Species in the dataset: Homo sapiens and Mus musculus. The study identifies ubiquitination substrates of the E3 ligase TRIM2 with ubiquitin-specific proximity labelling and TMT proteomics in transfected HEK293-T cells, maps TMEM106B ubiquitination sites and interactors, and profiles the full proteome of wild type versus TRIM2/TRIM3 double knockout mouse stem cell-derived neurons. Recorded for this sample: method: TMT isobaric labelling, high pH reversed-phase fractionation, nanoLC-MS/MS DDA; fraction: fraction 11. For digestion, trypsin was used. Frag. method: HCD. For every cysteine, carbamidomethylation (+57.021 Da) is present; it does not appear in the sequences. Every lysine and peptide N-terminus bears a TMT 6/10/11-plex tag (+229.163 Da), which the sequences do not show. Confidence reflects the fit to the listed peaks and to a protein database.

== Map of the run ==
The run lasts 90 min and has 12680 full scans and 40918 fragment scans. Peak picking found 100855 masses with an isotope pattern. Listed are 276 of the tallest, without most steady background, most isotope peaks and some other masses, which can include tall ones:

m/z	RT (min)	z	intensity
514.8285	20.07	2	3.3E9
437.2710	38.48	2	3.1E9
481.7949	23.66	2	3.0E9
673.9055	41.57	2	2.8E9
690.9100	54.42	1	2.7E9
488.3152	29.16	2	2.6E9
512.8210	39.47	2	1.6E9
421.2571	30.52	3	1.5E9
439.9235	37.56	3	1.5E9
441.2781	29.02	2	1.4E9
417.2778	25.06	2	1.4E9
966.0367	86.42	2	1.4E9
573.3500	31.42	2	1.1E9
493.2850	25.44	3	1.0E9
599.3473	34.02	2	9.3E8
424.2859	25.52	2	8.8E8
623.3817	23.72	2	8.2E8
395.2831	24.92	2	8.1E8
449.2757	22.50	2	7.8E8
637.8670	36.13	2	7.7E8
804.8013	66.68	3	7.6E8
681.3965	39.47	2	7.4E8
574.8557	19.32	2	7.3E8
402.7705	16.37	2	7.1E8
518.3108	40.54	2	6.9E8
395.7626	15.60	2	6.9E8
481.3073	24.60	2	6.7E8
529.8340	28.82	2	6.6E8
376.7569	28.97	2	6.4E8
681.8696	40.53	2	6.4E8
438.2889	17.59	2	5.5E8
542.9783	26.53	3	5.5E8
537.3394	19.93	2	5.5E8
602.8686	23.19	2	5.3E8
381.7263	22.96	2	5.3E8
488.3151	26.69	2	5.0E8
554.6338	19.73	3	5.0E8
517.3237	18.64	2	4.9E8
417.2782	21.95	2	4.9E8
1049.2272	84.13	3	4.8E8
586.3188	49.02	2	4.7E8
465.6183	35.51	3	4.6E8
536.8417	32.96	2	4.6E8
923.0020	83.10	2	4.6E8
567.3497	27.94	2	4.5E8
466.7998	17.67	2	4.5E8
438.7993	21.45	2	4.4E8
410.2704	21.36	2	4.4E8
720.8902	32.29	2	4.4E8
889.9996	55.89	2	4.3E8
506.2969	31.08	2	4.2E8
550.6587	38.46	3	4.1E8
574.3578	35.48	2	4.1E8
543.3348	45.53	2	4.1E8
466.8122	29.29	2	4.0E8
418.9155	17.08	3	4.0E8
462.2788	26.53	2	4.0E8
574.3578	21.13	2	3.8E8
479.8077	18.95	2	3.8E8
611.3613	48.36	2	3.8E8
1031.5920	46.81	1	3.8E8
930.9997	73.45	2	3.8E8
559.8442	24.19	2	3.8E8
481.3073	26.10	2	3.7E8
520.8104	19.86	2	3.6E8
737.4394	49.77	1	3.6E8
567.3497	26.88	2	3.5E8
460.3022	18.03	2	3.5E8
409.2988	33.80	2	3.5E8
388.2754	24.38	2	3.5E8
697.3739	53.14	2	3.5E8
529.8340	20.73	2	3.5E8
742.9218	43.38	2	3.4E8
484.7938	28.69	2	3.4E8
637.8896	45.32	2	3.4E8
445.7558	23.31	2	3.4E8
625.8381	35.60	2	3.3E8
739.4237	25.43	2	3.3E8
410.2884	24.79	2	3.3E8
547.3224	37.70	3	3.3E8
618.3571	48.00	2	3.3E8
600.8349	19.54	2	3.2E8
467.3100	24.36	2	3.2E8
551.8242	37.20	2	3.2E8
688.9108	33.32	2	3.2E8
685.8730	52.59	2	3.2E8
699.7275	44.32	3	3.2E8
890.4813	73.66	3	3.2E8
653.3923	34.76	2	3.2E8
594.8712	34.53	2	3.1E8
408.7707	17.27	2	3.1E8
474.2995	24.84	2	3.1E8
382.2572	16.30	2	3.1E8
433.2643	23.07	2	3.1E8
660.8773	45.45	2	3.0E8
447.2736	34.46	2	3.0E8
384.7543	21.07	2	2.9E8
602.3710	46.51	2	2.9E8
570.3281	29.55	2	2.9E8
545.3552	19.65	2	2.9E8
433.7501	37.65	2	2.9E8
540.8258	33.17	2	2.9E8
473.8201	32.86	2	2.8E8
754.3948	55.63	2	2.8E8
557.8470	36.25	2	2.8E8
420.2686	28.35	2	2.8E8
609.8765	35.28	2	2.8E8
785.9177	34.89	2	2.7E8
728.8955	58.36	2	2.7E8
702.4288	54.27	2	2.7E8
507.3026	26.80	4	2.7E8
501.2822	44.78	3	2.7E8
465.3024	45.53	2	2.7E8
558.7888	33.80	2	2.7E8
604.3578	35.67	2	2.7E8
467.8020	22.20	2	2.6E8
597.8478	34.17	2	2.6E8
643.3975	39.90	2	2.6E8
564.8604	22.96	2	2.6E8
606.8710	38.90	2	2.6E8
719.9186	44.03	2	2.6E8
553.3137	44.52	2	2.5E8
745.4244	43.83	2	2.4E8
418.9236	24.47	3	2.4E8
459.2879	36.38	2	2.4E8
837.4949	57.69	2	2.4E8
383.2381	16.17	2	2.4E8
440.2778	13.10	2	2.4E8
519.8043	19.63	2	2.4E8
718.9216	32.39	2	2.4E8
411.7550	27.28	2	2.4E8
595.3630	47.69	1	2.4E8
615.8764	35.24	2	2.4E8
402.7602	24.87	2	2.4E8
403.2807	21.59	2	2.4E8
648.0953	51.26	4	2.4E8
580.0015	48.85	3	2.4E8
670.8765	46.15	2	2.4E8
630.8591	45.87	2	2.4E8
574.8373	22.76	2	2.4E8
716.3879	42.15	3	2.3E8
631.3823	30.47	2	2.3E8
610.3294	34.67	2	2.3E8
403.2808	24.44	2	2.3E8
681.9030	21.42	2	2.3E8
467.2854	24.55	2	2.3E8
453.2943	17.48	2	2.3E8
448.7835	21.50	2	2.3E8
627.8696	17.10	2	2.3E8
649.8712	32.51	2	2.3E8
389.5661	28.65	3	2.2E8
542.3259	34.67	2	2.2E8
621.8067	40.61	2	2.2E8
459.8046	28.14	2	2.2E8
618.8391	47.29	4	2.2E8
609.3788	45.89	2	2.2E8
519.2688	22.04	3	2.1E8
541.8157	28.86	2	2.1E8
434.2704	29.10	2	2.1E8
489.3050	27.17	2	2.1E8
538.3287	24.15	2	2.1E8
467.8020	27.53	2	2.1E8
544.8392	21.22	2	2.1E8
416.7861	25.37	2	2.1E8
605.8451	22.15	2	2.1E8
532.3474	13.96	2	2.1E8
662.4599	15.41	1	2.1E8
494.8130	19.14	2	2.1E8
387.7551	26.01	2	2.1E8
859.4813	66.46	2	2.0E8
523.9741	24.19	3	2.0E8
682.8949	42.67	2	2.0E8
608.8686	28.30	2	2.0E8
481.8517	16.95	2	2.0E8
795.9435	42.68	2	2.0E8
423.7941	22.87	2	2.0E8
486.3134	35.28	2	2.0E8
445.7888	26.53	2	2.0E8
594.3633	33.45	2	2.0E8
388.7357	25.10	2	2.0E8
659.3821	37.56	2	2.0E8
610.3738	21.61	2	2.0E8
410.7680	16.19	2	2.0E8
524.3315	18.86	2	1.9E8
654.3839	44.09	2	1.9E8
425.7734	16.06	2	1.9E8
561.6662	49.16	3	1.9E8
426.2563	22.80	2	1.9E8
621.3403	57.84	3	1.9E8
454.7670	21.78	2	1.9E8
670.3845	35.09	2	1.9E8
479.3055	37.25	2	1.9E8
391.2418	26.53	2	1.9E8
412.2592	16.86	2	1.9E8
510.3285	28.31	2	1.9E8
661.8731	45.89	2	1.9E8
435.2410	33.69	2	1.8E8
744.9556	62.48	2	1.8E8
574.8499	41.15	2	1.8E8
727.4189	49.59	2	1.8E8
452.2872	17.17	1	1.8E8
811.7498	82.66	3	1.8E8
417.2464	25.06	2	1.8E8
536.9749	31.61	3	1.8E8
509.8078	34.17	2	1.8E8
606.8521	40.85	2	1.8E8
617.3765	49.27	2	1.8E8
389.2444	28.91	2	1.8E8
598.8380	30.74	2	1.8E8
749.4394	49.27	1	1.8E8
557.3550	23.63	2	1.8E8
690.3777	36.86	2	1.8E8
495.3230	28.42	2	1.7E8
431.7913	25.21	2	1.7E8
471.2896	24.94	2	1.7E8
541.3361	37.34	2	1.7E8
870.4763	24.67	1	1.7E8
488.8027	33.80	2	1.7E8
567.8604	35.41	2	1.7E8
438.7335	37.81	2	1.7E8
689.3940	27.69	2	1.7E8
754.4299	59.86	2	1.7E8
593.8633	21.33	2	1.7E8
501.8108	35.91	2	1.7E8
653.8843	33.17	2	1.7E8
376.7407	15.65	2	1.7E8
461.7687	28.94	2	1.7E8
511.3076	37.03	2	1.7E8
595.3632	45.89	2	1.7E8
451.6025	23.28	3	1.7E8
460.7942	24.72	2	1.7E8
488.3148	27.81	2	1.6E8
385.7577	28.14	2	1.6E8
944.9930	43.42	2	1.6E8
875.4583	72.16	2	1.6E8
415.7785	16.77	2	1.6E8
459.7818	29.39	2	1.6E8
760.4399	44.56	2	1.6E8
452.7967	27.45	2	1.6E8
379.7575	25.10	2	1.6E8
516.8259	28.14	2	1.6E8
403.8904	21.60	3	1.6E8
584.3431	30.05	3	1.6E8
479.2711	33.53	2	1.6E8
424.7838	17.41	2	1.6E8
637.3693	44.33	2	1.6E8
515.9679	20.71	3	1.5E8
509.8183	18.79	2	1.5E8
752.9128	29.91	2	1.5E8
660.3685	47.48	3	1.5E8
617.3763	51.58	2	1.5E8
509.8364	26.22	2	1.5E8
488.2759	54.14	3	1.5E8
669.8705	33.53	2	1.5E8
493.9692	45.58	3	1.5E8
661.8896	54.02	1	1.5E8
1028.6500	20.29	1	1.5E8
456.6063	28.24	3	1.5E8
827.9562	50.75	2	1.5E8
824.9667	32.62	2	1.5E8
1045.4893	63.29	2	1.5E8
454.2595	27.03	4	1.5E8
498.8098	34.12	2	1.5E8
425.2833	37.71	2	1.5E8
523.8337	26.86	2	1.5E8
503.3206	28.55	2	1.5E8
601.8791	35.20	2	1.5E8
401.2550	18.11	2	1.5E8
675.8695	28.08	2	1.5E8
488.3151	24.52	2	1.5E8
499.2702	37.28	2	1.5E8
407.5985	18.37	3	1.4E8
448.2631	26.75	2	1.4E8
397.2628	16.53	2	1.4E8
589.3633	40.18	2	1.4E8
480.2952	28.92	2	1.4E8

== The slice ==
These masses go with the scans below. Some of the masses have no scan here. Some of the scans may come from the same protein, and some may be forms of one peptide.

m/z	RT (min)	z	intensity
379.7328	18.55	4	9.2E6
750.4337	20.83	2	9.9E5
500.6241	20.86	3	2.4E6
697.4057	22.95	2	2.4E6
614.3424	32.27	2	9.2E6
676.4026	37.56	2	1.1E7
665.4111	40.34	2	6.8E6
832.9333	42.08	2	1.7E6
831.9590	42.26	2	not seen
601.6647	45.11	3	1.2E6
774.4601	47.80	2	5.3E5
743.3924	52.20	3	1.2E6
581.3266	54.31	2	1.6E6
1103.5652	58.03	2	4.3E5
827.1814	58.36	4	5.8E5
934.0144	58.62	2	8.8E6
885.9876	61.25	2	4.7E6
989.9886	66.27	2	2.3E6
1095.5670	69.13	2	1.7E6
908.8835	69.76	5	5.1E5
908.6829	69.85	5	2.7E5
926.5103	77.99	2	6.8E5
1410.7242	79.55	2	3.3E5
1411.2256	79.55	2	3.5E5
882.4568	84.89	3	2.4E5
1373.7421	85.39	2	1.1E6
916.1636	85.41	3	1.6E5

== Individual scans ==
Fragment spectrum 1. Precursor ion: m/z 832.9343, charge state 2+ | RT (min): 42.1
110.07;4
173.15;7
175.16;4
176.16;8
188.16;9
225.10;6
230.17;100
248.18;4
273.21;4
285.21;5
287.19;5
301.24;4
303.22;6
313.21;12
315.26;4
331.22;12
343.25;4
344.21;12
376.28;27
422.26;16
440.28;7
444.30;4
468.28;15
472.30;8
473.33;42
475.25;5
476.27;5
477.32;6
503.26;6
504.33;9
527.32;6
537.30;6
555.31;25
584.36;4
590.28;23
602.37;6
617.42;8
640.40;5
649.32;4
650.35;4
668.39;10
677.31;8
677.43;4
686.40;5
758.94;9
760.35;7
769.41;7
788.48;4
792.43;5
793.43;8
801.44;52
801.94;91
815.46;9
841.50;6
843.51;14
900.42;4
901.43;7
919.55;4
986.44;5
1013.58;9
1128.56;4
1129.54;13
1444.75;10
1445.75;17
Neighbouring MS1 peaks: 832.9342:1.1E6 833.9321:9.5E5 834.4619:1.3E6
Fragment matches:
376.28: y1
473.33: y2
602.37: y3
788.48: y5
476.27: y6++
584.36: y3-H2O
230.17: tag ion
Possible identities:
1. M[Oxidation]YSSYSVEPK 90%
Protein: Nucleoporin NDC1 (Ndc1, Q8VCB1)

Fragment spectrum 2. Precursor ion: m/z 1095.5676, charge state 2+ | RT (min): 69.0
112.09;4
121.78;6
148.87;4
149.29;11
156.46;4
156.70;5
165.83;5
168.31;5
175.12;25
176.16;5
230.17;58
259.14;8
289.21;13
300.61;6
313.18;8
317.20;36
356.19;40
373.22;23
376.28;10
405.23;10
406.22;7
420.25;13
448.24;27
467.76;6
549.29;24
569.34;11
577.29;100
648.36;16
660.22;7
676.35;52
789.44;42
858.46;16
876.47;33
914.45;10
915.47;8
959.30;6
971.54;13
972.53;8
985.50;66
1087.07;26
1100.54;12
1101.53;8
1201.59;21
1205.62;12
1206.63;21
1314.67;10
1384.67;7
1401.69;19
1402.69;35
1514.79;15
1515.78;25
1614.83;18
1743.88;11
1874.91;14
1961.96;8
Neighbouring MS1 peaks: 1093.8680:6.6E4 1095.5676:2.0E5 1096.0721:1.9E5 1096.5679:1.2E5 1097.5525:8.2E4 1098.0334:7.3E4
Fragment matches:
175.12: y1
373.22: y3
569.34: y5
914.45: y10
985.50: y11
1100.54: y12
1201.59: y13
1314.67: y14
1401.69: y15
1514.79: y16
317.20: b1
448.24: b2
577.29: b3
676.35: b4
789.44: b5
876.47: b6
1205.62: b9
259.14: y2-NH3
356.19: y3-NH3
1384.67: y15-NH3
858.46: b6-H2O
971.54: b7-H2O
1402.69: b12-H2O
289.21: a1
420.25: a2
549.29: a3
648.36: a4
1087.07: p-NH3++
112.09: imm(R-NH3)
230.17: tag ion
Possible identities:
1. SMEVLSITDAGSGGSPVPTR 99%
Protein: Serine/threonine-protein kinase BRSK1 (Brsk1, Q5RJI5)

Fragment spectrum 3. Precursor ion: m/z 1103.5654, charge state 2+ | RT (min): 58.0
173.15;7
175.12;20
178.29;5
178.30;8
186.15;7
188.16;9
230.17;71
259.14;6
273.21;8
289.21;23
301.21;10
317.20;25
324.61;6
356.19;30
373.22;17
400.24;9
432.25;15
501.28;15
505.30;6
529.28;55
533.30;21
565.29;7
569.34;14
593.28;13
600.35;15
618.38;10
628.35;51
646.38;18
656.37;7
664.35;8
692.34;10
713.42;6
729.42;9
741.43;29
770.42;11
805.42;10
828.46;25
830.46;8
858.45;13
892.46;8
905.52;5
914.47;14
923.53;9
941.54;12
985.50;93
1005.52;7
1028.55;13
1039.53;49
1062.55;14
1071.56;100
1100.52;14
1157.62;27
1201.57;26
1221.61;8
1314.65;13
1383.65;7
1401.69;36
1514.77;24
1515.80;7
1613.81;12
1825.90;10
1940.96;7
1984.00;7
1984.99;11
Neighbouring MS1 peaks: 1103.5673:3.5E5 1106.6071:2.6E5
Against scan 2, the neutral mass is about 16.00 Da heavier. The peaks in common include scan 2's y5, y10, y11, y12, y13, y14, y15 and y16. Shifted by that mass: that scan's b3 to 593.28, b4 to 692.34, b5 to 805.42, b6 to 892.46, b9 to 1221.61.
Fragment matches:
175.12: y1
373.22: y3
569.34: y5
656.37: y6
770.42: y8
914.47: y10
985.50: y11
1100.52: y12
1201.57: y13
1314.65: y14
1401.69: y15
1514.77: y16
317.20: b1
593.28: b3
692.34: b4
805.42: b5
892.46: b6
1221.61: b9
259.14: y2-NH3
356.19: y3-NH3
400.24: b2-CH4SO
529.28: b3-CH4SO
628.35: b4-CH4SO
741.43: b5-CH4SO
828.46: b6-CH4SO
941.54: b7-CH4SO
1157.62: b9-CH4SO
289.21: a1
565.29: a3
664.35: a4
1071.56: p-CH4SO++
230.17: tag ion
Possible identities:
1. SM[Oxidation]EVLSITDAGSGGSPVPTR 99%
Protein: Serine/threonine-protein kinase BRSK1 (Brsk1, Q5RJI5)

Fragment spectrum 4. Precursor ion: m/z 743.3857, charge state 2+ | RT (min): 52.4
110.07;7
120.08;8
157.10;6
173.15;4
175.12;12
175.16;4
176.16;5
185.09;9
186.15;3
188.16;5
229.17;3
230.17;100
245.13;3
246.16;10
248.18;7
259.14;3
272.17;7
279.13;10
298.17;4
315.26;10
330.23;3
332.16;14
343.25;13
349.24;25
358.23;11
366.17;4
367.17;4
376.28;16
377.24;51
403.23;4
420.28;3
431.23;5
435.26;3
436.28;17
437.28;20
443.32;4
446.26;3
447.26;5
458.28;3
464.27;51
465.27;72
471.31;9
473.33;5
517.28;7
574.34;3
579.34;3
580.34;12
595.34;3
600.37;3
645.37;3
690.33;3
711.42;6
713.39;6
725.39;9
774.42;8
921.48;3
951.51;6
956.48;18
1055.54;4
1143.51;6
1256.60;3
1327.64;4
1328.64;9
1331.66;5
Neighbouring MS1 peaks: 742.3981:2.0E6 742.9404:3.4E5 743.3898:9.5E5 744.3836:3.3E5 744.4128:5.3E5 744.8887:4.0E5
Fragment matches:
175.12: y1
1143.51: y11
343.25: b1
574.34: b4
645.37: b5
774.42: b6
921.48: b7
259.14: y2-NH3
315.26: a1
120.08: imm(F)
230.17: tag ion
Possible identities:
1. LSGSAEFTGMTR 90%
Protein: Probable leucine--tRNA ligase, mitochondrial (Lars2, Q8VDC0)

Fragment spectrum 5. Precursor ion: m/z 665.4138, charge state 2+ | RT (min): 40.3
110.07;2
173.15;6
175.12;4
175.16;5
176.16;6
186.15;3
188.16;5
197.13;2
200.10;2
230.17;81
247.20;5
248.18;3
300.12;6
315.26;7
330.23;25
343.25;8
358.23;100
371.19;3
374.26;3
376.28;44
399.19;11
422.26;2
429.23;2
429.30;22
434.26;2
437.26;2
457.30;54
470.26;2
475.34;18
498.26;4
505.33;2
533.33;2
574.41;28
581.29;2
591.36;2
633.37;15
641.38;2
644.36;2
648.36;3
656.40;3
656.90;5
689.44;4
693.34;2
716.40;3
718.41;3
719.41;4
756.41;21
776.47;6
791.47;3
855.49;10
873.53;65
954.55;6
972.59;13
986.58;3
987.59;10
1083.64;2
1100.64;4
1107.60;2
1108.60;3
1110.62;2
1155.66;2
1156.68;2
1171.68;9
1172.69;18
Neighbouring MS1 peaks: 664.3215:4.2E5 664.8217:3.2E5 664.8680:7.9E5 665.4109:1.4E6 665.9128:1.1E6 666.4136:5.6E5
Fragment matches:
376.28: y1
475.34: y2
574.41: y3
689.44: y4
776.47: y5
873.53: y6
437.26: y6++
972.59: y7
358.23: b1
457.30: b2
641.38: b4
756.41: b5
954.55: b7
330.23: a1
429.30: a2
656.40: p-H2O++
656.90: p-NH3++
197.13: internal-VP
300.12: internal-PSD
399.19: internal-VPSD
498.26: internal-PSDVV
230.17: tag ion
Possible identities:
1. QVPSDVVK 99%
Protein: Lysyl oxidase homolog 2 (Loxl2, P58022)

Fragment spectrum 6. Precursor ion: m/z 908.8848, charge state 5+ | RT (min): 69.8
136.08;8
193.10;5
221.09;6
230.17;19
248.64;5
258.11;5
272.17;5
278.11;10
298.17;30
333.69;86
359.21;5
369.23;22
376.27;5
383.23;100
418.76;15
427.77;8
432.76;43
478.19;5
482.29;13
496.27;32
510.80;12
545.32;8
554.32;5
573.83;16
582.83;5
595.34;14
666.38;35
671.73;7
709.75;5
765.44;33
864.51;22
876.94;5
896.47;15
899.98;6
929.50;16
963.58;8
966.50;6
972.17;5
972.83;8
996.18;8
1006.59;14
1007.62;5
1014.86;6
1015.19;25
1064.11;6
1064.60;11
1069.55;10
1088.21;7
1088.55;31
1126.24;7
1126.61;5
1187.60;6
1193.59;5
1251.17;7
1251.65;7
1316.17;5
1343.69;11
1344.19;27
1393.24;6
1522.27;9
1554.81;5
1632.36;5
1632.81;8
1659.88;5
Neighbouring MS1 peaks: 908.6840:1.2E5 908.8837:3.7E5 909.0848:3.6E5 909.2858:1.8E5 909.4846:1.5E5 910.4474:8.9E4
Fragment matches:
272.17: y2
427.77: y5++
1006.59: y13++
1064.11: y14++
709.75: y14+++
1343.69: y19++
1393.24: y20++
972.17: y21+++
1014.86: y23+++
1088.21: y25+++
359.21: b1
496.27: b2
248.64: b2++
595.34: b3
298.17: b3++
666.38: b4
333.69: b4++
765.44: b5
383.23: b5++
864.51: b6
432.76: b6++
963.58: b7
482.29: b7++
510.80: b8++
554.32: b9++
582.83: b10++
996.18: b25+++
545.32: b9-H2O++
573.83: b10-H2O++
193.10: internal-GY-CO
221.09: internal-GY
258.11: internal-QE
278.11: internal-GYG
136.08: imm(Y)
230.17: tag ion
1015.19: y23+++ iso1
1088.55: y25+++ iso1
1344.19: y19++ iso1
Possible identities:
1. EHVAVVVGSGIGYGAEVGEEEDDKTSLLQEEKPQPR selected as M+1 98%
Protein: Protein YIPF2 (Yipf2, Q99LP8)

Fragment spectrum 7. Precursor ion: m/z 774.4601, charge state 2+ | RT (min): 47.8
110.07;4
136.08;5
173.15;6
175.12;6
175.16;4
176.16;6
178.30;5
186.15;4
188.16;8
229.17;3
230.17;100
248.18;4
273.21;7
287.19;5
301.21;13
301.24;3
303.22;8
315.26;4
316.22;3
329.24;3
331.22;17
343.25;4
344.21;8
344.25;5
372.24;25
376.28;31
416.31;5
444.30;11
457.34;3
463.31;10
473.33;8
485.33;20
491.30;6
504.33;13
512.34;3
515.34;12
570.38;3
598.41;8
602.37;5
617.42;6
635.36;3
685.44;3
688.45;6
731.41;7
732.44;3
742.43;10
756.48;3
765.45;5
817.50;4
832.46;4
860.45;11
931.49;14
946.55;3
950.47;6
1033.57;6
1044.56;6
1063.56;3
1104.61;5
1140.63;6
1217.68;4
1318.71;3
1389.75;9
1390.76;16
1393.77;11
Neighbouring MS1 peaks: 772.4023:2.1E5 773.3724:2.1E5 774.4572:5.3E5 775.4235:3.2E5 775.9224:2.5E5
Fragment matches:
376.28: y1
504.33: y2
617.42: y3
688.45: y4
817.50: y5
946.55: y6
1033.57: y7
1104.61: y8
1217.68: y9
331.22: b1
444.30: b2
515.34: b3
602.37: b4
731.41: b5
860.45: b6
931.49: b7
1044.56: b8
303.22: a1
416.31: a2
832.46: a6
765.45: p-H2O++
230.17: tag ion
Possible identities:
1. TLASEEALQK 90%
Protein: Mitochondrial fission regulator 1 (Mtfr1, Q99MB2)

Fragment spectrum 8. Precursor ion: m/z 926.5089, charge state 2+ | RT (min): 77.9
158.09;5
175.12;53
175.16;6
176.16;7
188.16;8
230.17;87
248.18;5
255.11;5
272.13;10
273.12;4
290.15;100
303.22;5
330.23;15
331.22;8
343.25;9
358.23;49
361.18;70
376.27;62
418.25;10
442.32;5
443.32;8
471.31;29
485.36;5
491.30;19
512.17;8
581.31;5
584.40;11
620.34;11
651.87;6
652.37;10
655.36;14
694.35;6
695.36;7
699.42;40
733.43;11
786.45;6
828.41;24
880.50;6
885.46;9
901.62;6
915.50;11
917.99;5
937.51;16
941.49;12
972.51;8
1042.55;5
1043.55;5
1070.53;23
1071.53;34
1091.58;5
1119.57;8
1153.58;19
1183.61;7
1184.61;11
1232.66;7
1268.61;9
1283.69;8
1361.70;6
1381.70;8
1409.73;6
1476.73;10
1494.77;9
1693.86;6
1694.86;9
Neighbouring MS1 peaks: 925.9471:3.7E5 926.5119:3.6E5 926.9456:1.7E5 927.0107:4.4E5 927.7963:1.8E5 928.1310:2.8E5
Fragment matches:
376.27: y1
491.30: y2
620.34: y3
733.43: y4
880.50: y5
937.51: y6
1153.58: y8
1268.61: y9
1381.70: y10
1494.77: y11
358.23: b1
471.31: b2
584.40: b3
699.42: b4
786.45: b5
915.50: b6
972.51: b7
1119.57: b8
1232.66: b9
1361.70: b10
1476.73: b11
330.23: a1
443.32: a2
917.99: p-NH3++
230.17: tag ion
Possible identities:
1. QLLDSEGFLEDK 99%
Protein: TBC1 domain family member 9B (Tbc1d9b, Q5SVR0)

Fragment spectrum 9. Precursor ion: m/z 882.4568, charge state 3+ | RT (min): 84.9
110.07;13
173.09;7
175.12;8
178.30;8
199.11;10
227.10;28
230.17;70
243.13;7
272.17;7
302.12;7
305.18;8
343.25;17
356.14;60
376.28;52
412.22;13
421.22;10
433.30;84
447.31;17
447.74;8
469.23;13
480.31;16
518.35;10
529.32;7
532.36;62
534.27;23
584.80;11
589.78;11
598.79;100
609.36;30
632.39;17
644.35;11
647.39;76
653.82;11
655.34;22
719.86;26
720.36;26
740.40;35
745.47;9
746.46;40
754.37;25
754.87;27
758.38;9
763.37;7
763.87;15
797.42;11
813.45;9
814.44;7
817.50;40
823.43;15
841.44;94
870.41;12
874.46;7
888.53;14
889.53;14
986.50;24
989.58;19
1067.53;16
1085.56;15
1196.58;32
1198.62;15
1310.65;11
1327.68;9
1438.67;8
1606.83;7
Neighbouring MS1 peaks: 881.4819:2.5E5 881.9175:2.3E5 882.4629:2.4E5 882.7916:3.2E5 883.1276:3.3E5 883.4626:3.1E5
Fragment matches:
376.28: y1
433.30: y2
532.36: y3
647.39: y4
746.46: y5
817.50: y6
888.53: y7
989.58: y8
343.25: b1
480.31: b2
609.36: b3
305.18: b3++
740.40: b4
841.44: b5
421.22: b5++
1067.53: b7
534.27: b7++
1196.58: b8
598.79: b8++
655.34: b9++
719.86: b10++
763.37: b11++
823.43: b5-H2O
412.22: b5-H2O++
589.78: b8-H2O++
754.37: b11-H2O++
870.41: b13-H2O++
173.09: internal-TA
199.11: internal-TP
227.10: internal-PE
243.13: internal-EI
356.14: internal-PEE
469.23: internal-PEEI
110.07: imm(H)
230.17: tag ion
720.36: b10++ iso1
754.87: b11-H2O++ iso1
889.53: y7 iso1
Possible identities:
1. LHEMTPEEIESMTAAVDVGK 99%
Protein: Zinc finger protein 292 (Zfp292, Q9Z2U2)

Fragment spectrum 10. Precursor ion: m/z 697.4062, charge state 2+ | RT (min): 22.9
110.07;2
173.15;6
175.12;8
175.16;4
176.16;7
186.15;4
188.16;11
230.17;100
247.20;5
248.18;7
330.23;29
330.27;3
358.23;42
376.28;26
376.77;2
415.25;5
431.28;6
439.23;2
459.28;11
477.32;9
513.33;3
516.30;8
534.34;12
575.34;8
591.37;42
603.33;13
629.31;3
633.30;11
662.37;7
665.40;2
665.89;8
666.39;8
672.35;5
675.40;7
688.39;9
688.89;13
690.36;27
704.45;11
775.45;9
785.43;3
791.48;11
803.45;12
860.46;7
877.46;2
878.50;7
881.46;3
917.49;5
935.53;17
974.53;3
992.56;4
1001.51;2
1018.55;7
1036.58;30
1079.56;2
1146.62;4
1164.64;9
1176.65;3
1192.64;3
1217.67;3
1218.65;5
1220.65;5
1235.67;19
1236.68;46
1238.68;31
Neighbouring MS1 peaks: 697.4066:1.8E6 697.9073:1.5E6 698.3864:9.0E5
Fragment matches:
376.28: y1
477.32: y2
534.34: y3
591.37: y4
704.45: y5
791.48: y6
935.53: y8
1036.58: y9
358.23: b1
459.28: b2
516.30: b3
603.33: b4
690.36: b5
803.45: b6
860.46: b7
917.49: b8
1018.55: b9
672.35: b5-H2O
785.43: b6-H2O
1001.51: b9-NH3
330.23: a1
431.28: a2
575.34: a4
662.37: a5
775.45: a6
688.89: p-NH3++
230.17: tag ion
Possible identities:
1. QTGSSIGGTK 99%
Protein: TBC1 domain family member 9B (Tbc1d9b, Q5SVR0)

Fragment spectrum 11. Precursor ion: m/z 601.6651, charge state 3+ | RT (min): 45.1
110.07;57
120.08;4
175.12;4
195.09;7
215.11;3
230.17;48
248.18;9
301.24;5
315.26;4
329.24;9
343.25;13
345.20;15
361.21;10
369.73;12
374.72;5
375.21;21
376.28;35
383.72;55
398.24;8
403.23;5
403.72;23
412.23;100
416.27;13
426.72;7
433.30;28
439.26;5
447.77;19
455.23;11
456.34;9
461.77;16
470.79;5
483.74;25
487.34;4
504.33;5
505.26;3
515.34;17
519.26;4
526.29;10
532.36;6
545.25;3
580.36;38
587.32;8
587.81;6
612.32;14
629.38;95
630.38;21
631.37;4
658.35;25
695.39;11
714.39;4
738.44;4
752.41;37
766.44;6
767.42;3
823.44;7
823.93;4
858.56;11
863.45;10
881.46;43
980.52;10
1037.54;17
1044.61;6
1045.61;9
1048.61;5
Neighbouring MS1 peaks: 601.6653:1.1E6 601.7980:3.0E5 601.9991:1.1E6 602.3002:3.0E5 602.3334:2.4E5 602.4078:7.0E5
Fragment matches:
376.28: y1
433.30: y2
580.36: y3
695.39: y4
752.41: y5
881.46: y6
980.52: y7
1037.54: y8
587.81: y9++
329.24: b1
416.27: b2
515.34: b3
629.38: b4
766.44: b5
383.72: b5++
412.23: b6++
461.77: b7++
526.29: b8++
612.32: b10++
863.45: y6-H2O
374.72: b5-H2O++
375.21: b5-NH3++
403.23: b6-H2O++
403.72: b6-NH3++
301.24: a1
487.34: a3
738.44: a5
195.09: internal-HG
110.07: imm(H)
120.08: imm(F)
230.17: tag ion
Possible identities:
1. VSVNHGVEGDFGK 99%
Protein: Zinc finger protein 292 (Zfp292, Q9Z2U2)

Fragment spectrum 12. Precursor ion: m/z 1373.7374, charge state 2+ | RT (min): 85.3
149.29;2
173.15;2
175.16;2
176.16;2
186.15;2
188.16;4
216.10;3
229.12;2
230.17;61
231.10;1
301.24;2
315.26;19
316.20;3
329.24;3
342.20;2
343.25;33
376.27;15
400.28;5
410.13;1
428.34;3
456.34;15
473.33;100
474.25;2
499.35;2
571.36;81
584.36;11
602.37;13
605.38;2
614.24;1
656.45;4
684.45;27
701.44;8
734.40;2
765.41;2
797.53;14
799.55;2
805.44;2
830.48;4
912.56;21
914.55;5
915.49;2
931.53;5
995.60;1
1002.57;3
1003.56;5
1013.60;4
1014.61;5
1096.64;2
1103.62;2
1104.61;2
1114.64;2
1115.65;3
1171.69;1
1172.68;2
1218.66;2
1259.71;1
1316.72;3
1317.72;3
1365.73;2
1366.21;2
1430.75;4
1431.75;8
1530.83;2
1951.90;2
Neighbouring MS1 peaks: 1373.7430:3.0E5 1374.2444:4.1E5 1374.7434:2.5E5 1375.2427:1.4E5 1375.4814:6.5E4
Fragment matches:
376.27: y1
473.33: y2
602.37: y3
701.44: y4
830.48: y5
931.53: y6
1002.57: y7
1103.62: y8
1316.72: y10
1431.75: y11
343.25: b1
456.34: b2
571.36: b3
684.45: b4
797.53: b5
912.56: b6
1013.60: b7
1430.75: b12
584.36: y3-H2O
995.60: b7-H2O
1096.64: b8-H2O
315.26: a1
428.34: a2
656.45: a4
216.10: internal-NT
229.12: internal-ID
231.10: internal-TE
342.20: internal-IDI
230.17: tag ion
1014.61: b7 iso1
1104.61: y8 iso1
1317.72: y10 iso1
Possible identities:
1. IIDIIDTTGSGDVNTATEVEPK 99%
Protein: Tripeptidyl-peptidase 2 (Tpp2, Q64514)

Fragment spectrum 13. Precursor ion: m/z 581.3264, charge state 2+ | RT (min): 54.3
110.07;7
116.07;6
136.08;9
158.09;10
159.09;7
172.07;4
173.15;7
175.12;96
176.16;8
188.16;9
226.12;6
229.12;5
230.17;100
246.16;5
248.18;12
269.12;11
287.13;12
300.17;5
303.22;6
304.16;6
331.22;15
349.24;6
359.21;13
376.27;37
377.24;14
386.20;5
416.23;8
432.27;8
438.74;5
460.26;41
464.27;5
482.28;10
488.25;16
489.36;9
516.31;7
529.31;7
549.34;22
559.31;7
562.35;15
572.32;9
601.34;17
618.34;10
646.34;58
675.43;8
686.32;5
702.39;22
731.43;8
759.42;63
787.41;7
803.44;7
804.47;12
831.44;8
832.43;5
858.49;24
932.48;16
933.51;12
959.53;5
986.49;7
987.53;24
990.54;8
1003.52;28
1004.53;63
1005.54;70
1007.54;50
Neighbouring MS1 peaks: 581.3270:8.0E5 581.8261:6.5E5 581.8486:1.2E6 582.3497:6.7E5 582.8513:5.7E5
Fragment matches:
175.12: y1
304.16: y2
516.31: y4
702.39: y5
831.44: y6
331.22: b1
460.26: b2
646.34: b3
759.42: b4
858.49: b5
987.53: b6
158.09: y1-NH3
287.13: y2-NH3
386.20: y3-NH3
303.22: a1
432.27: a2
618.34: a3
731.43: a4
572.32: p-H2O++
159.09: imm(W)
230.17: tag ion
Possible identities:
1. TEWLVER 99%
Protein: Mitochondrial intermediate peptidase (Mipep, A6H611)

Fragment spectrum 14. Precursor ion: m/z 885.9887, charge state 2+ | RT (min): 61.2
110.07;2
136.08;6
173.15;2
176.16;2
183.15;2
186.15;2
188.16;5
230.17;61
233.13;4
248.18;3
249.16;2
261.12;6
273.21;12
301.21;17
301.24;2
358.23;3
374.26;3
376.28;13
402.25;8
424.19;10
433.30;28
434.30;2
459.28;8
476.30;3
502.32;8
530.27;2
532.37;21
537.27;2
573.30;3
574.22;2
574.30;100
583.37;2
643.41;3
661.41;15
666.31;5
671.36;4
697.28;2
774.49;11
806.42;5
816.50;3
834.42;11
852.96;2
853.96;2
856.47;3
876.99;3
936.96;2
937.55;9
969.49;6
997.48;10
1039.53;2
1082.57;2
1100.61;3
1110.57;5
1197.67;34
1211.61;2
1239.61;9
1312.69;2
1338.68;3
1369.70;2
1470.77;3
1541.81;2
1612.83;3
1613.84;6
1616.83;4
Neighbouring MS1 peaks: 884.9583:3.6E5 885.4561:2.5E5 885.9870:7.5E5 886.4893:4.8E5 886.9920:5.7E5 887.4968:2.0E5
Fragment matches:
376.28: y1
433.30: y2
532.37: y3
661.41: y4
774.49: y5
937.55: y6
1100.61: y7
1197.67: y8
1312.69: y9
1470.77: y11
301.21: b1
402.25: b2
459.28: b3
574.30: b4
671.36: b5
834.42: b6
997.48: b7
1110.57: b8
1239.61: b9
1338.68: b10
273.21: a1
374.26: a2
806.42: a6
969.49: a7
1082.57: a8
1211.61: a9
876.99: p-H2O++
233.13: internal-PY-CO
261.12: internal-PY
424.19: internal-PYY
537.27: internal-PYYL
666.31: internal-PYYLE
136.08: imm(Y)
230.17: tag ion
Possible identities:
1. ATGDPYYLEVGK 99%
Protein: ER degradation-enhancing alpha-mannosidase-like protein 3 (Edem3, Q2HXL6)

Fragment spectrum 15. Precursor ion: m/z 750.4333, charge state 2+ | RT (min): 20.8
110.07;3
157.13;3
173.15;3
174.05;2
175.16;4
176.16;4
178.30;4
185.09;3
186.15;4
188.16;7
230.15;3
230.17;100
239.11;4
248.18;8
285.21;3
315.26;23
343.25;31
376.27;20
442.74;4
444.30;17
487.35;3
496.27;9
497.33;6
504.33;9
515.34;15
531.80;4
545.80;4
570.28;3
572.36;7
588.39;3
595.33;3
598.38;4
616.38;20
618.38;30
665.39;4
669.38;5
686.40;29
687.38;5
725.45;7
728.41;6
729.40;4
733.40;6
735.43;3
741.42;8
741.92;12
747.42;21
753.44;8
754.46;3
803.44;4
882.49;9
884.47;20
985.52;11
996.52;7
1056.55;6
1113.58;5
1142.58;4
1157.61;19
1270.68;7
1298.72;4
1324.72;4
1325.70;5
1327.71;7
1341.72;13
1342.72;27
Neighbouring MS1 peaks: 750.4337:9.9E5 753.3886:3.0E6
Fragment matches:
376.27: y1
504.33: y2
618.38: y3
747.42: y4
884.47: y5
442.74: y5++
985.52: y6
1056.55: y7
1157.61: y8
343.25: b1
444.30: b2
515.34: b3
616.38: b4
753.44: b5
882.49: b6
996.52: b7
729.40: y4-H2O
497.33: b3-H2O
598.38: b4-H2O
735.43: b5-H2O
315.26: a1
588.39: a4
725.45: a5
741.42: p-H2O++
741.92: p-NH3++
239.11: internal-TH
110.07: imm(H)
230.17: tag ion
Possible identities:
1. ITATHENQK 99%
Protein: Zinc finger protein 292 (Zfp292, Q9Z2U2)

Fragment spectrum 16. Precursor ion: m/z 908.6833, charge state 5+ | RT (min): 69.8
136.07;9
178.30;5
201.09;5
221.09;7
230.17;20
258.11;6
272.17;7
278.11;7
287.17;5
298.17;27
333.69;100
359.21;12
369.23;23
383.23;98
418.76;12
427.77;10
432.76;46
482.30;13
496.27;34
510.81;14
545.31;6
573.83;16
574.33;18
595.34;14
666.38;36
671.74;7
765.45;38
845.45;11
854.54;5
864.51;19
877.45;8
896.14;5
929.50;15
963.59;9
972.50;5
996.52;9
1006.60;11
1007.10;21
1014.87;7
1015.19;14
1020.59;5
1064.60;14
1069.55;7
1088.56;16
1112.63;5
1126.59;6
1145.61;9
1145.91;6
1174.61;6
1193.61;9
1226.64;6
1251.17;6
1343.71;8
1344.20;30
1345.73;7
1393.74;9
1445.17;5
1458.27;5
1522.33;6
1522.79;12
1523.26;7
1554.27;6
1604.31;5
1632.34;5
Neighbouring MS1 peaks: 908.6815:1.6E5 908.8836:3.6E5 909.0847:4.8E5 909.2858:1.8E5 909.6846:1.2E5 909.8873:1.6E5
Fragment matches:
272.17: y2
854.54: y5
427.77: y5++
1112.63: y7
1006.60: y13++
1343.71: y19++
896.14: y19+++
1014.87: y23+++
359.21: b1
496.27: b2
595.34: b3
298.17: b3++
666.38: b4
333.69: b4++
765.45: b5
383.23: b5++
864.51: b6
432.76: b6++
963.59: b7
482.30: b7++
510.81: b8++
545.31: b9-H2O++
573.83: b10-H2O++
201.09: internal-AE
221.09: internal-GY
258.11: internal-QE
278.11: internal-GYG
136.07: imm(Y)
230.17: tag ion
574.33: b10-H2O++ iso1
1007.10: y13++ iso1
Possible identities:
1. EHVAVVVGSGIGYGAEVGEEEDDKTSLLQEEKPQPR 90%
Protein: Protein YIPF2 (Yipf2, Q99LP8)

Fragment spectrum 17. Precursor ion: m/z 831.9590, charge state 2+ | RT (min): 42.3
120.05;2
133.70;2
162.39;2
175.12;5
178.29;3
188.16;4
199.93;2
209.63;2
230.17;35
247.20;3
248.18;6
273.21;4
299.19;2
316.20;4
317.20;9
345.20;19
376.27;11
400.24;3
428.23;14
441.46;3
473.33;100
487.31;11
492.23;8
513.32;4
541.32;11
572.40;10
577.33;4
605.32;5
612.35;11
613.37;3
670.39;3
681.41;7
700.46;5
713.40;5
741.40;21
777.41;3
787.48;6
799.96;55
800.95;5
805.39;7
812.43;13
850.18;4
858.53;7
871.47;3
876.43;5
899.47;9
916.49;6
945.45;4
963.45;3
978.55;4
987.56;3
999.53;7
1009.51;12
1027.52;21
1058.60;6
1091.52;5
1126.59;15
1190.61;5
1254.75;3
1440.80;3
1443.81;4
Fragment matches:
376.27: y1
473.33: y2
572.40: y3
700.46: y4
787.48: y5
858.53: y6
987.56: y7
1058.60: y8
345.20: b1
492.23: b2
605.32: b3
805.39: b5
876.43: b6
963.45: b7
1091.52: b8
428.23: b2-CH4SO
541.32: b3-CH4SO
612.35: b4-CH4SO
741.40: b5-CH4SO
812.43: b6-CH4SO
899.47: b7-CH4SO
945.45: b7-H2O
1027.52: b8-CH4SO
1126.59: b9-CH4SO
317.20: a1
577.33: a3
799.96: p-CH4SO++
230.17: tag ion
Possible identities:
1. DM[Oxidation]IAEASQVPK 99%
Protein: Large ribosomal subunit protein mL62 (Mrpl58, Q8R035)

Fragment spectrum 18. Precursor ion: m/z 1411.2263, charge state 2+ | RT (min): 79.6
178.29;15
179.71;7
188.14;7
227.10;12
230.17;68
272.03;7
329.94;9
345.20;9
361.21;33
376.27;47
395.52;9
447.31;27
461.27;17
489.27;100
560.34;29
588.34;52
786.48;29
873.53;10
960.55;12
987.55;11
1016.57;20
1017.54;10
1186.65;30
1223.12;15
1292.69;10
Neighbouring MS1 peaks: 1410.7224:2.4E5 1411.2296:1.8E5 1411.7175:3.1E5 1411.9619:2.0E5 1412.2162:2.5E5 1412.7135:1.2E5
Fragment matches:
376.27: y1
447.31: y2
960.55: y7
1186.65: y9
361.21: b1
489.27: b2
588.34: b3
461.27: a2
560.34: a3
227.10: internal-PE
230.17: tag ion
Possible identities:
1. MQVPTAEEMSSLTPESSPELAK selected as M+1 90%
Protein: Serine/threonine-protein kinase BRSK1 (Brsk1, Q5RJI5)

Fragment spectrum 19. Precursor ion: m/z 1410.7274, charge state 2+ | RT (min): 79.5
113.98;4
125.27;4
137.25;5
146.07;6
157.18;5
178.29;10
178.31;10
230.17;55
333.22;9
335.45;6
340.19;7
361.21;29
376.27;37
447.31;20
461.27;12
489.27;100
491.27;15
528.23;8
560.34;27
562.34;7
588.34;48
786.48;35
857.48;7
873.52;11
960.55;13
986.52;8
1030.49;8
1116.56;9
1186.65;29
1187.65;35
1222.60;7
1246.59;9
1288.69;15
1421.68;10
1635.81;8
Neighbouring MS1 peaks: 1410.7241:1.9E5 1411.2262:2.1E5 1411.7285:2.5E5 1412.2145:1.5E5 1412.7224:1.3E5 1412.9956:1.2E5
Fragment matches:
376.27: y1
447.31: y2
786.48: y5
873.52: y6
960.55: y7
1186.65: y9
361.21: b1
489.27: b2
588.34: b3
857.48: b6
986.52: b7
1246.59: b9
333.22: a1
461.27: a2
560.34: a3
528.23: internal-PTAEE
230.17: tag ion
1187.65: y9 iso1
Possible identities:
1. MQVPTAEEMSSLTPESSPELAK 99%
Protein: Serine/threonine-protein kinase BRSK1 (Brsk1, Q5RJI5)

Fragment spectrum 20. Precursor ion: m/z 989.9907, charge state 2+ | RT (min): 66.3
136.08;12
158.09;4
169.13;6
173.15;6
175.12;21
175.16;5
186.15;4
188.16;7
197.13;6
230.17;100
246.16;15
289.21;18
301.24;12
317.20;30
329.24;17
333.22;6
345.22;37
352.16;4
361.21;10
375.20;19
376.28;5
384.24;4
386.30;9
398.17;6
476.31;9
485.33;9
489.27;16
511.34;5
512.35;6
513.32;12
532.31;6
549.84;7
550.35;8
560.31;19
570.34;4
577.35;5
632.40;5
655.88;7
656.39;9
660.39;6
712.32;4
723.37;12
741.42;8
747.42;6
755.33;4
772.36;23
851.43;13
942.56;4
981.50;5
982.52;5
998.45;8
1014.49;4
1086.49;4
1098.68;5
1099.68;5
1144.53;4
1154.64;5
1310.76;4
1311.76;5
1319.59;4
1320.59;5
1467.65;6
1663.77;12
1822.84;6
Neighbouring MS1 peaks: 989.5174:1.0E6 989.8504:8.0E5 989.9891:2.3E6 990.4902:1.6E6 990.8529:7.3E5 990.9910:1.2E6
Fragment matches:
175.12: y1
246.16: y2
375.20: y3
772.36: y8
998.45: y10
1319.59: y13
317.20: b1
513.32: b3
660.39: b4
747.42: b5
158.09: y1-NH3
755.33: y8-NH3
289.21: a1
485.33: a3
632.40: a4
398.17: internal-PGAGD
230.17: tag ion
1320.59: y13 iso1
Possible identities:
1. SPVFSFSPEPGAGDEAR 99%
Protein: Serine/threonine-protein kinase BRSK1 (Brsk1, Q5RJI5)

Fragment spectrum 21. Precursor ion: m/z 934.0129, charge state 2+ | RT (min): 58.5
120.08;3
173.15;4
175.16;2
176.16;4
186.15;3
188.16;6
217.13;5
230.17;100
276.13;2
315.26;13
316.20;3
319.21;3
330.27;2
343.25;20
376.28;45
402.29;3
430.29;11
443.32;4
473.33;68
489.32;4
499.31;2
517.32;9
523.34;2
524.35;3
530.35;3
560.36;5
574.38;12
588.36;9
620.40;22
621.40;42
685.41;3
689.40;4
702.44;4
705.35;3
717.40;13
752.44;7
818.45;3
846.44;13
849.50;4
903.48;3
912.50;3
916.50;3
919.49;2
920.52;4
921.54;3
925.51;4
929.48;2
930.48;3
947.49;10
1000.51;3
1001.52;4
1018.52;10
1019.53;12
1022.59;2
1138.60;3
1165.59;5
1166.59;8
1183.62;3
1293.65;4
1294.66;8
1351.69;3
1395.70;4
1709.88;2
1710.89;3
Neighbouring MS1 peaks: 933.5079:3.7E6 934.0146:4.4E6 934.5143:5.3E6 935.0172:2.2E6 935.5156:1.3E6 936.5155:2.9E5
Fragment matches:
376.28: y1
473.33: y2
574.38: y3
702.44: y4
849.50: y5
343.25: b1
430.29: b2
517.32: b3
588.36: b4
717.40: b5
846.44: b6
947.49: b7
1018.52: b8
1165.59: b9
1293.65: b10
685.41: y4-NH3
499.31: b3-H2O
929.48: b7-H2O
1000.51: b8-H2O
315.26: a1
402.29: a2
489.32: a3
560.36: a4
689.40: a5
818.45: a6
919.49: a7
276.13: internal-FQ
120.08: imm(F)
230.17: tag ion
1019.53: b8 iso1
Possible identities:
1. LSSAEETAFQTPK 99%
Protein: Nucleoporin NDC1 (Ndc1, Q8VCB1)

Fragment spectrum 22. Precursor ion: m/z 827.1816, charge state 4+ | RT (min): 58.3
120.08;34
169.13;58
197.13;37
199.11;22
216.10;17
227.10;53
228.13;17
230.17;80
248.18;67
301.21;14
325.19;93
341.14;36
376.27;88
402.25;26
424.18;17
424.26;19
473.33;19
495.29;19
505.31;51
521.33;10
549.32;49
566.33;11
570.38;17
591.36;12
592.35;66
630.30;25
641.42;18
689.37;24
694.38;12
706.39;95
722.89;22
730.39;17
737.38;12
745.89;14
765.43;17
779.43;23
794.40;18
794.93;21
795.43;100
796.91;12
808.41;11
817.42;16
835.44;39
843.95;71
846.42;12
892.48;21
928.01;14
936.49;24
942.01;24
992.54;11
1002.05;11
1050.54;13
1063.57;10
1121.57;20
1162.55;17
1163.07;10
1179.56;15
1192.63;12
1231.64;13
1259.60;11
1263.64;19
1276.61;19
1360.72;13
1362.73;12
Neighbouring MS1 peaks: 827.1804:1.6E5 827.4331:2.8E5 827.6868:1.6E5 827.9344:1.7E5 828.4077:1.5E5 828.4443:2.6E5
Fragment matches:
376.27: y1
505.31: y2
592.35: y3
706.39: y4
835.44: y5
936.49: y6
1050.54: y7
1179.56: y8
1276.61: y9
1231.64: b10
694.38: b12++
722.89: b13++
779.43: b14++
843.95: b15++
892.48: b16++
942.01: b17++
689.37: y4-NH3
817.42: y5-H2O
1162.55: y8-NH3
1259.60: y9-NH3
630.30: y9-NH3++
169.13: internal-PV-CO
197.13: internal-PV
199.11: internal-EP-CO
216.10: internal-NT
227.10: internal-EP
228.13: internal-VQ
341.14: internal-PEN
120.08: imm(F)
230.17: tag ion
Possible identities:
1. PVQVAAPSDHGVGIEPVFPENTENSEK 99%
Protein: Tripeptidyl-peptidase 2 (Tpp2, Q64514)

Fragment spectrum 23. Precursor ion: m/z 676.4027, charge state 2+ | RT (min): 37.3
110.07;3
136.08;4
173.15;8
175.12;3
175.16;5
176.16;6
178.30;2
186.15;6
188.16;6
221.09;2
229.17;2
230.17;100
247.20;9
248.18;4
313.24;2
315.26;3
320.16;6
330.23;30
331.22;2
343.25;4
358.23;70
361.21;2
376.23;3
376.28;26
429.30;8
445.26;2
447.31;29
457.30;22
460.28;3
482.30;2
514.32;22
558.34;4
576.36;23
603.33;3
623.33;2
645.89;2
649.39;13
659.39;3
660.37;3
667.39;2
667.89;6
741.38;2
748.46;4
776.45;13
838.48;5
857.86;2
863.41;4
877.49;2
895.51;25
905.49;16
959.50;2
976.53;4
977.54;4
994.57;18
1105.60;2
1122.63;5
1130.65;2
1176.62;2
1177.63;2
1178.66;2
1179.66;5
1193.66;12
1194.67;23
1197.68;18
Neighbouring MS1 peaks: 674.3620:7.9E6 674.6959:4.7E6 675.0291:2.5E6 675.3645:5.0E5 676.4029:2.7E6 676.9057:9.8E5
Fragment matches:
376.28: y1
447.31: y2
576.36: y3
838.48: y5
895.51: y6
994.57: y7
358.23: b1
457.30: b2
514.32: b3
776.45: b5
905.49: b6
976.53: b7
558.34: y3-H2O
877.49: y6-H2O
959.50: b7-NH3
330.23: a1
429.30: a2
748.46: a5
667.89: p-NH3++
221.09: internal-GY
320.16: internal-VGY
136.08: imm(Y)
230.17: tag ion
977.54: b7 iso1
Possible identities:
1. QVGYVEAK 99%
Protein: Lysyl oxidase homolog 2 (Loxl2, P58022)

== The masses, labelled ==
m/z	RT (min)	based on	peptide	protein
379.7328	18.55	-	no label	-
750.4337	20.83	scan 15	ITATHENQK	Zfp292
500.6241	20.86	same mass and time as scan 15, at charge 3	ITATHENQK	Zfp292
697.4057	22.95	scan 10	QTGSSIGGTK	Tbc1d9b
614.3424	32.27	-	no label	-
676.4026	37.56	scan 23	QVGYVEAK	Loxl2
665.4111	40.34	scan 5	QVPSDVVK	Loxl2
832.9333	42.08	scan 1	M[Oxidation]YSSYSVEPK	Ndc1
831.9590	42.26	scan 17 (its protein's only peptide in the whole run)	DM[Oxidation]IAEASQVPK	Mrpl58 (rests on one peptide)
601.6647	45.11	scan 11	VSVNHGVEGDFGK	Zfp292
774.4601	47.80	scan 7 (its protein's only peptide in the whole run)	TLASEEALQK	Mtfr1 (rests on one peptide)
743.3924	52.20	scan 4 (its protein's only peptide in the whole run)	LSGSAEFTGMTR	Lars2 (rests on one peptide)
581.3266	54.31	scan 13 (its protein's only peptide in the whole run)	TEWLVER	Mipep (rests on one peptide)
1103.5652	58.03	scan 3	SM[Oxidation]EVLSITDAGSGGSPVPTR	Brsk1
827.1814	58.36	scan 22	PVQVAAPSDHGVGIEPVFPENTENSEK	Tpp2
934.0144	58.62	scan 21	LSSAEETAFQTPK	Ndc1
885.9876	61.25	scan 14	ATGDPYYLEVGK	Edem3
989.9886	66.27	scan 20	SPVFSFSPEPGAGDEAR	Brsk1
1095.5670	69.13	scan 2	SMEVLSITDAGSGGSPVPTR	Brsk1
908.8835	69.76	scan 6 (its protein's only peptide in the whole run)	EHVAVVVGSGIGYGAEVGEEEDDKTSLLQEEKPQPR selected as M+1	Yipf2 (rests on one peptide)
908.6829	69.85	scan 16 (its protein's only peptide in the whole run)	EHVAVVVGSGIGYGAEVGEEEDDKTSLLQEEKPQPR	Yipf2 (rests on one peptide)
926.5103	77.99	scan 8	QLLDSEGFLEDK	Tbc1d9b
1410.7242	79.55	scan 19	MQVPTAEEMSSLTPESSPELAK	Brsk1
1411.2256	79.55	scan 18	MQVPTAEEMSSLTPESSPELAK selected as M+1	Brsk1
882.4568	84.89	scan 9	LHEMTPEEIESMTAAVDVGK	Zfp292
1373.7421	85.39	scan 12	IIDIIDTTGSGDVNTATEVEPK	Tpp2
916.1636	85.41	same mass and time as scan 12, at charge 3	IIDIIDTTGSGDVNTATEVEPK	Tpp2

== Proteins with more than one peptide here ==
- Scans 1 and 21: 2 peptides of Nucleoporin NDC1 (Ndc1, Q8VCB1). These scans cover residues 394-403 and 405-417 of its 673 residues.
- Scans 2, 3, 18, 19 and 20: 3 peptides of Serine/threonine-protein kinase BRSK1 (Brsk1, Q5RJI5). These scans cover residues 399-418, 450-466 and 571-592 of its 778 residues.
- Scans 5 and 23: 2 peptides of Lysyl oxidase homolog 2 (Loxl2, P58022). These scans cover residues 51-58 and 102-109 of its 776 residues.
- Scans 8 and 10: 2 peptides of TBC1 domain family member 9B (Tbc1d9b, Q5SVR0). These scans cover residues 251-262 and 401-410 of its 1263 residues.
- Scans 9, 11 and 15: 3 peptides of Zinc finger protein 292 (Zfp292, Q9Z2U2). These scans cover residues 613-621, 931-943 and 2173-2192 of its 2698 residues.
- Scans 12 and 22: 2 peptides of Tripeptidyl-peptidase 2 (Tpp2, Q64514). These scans cover residues 64-85 and 538-564 of its 1262 residues.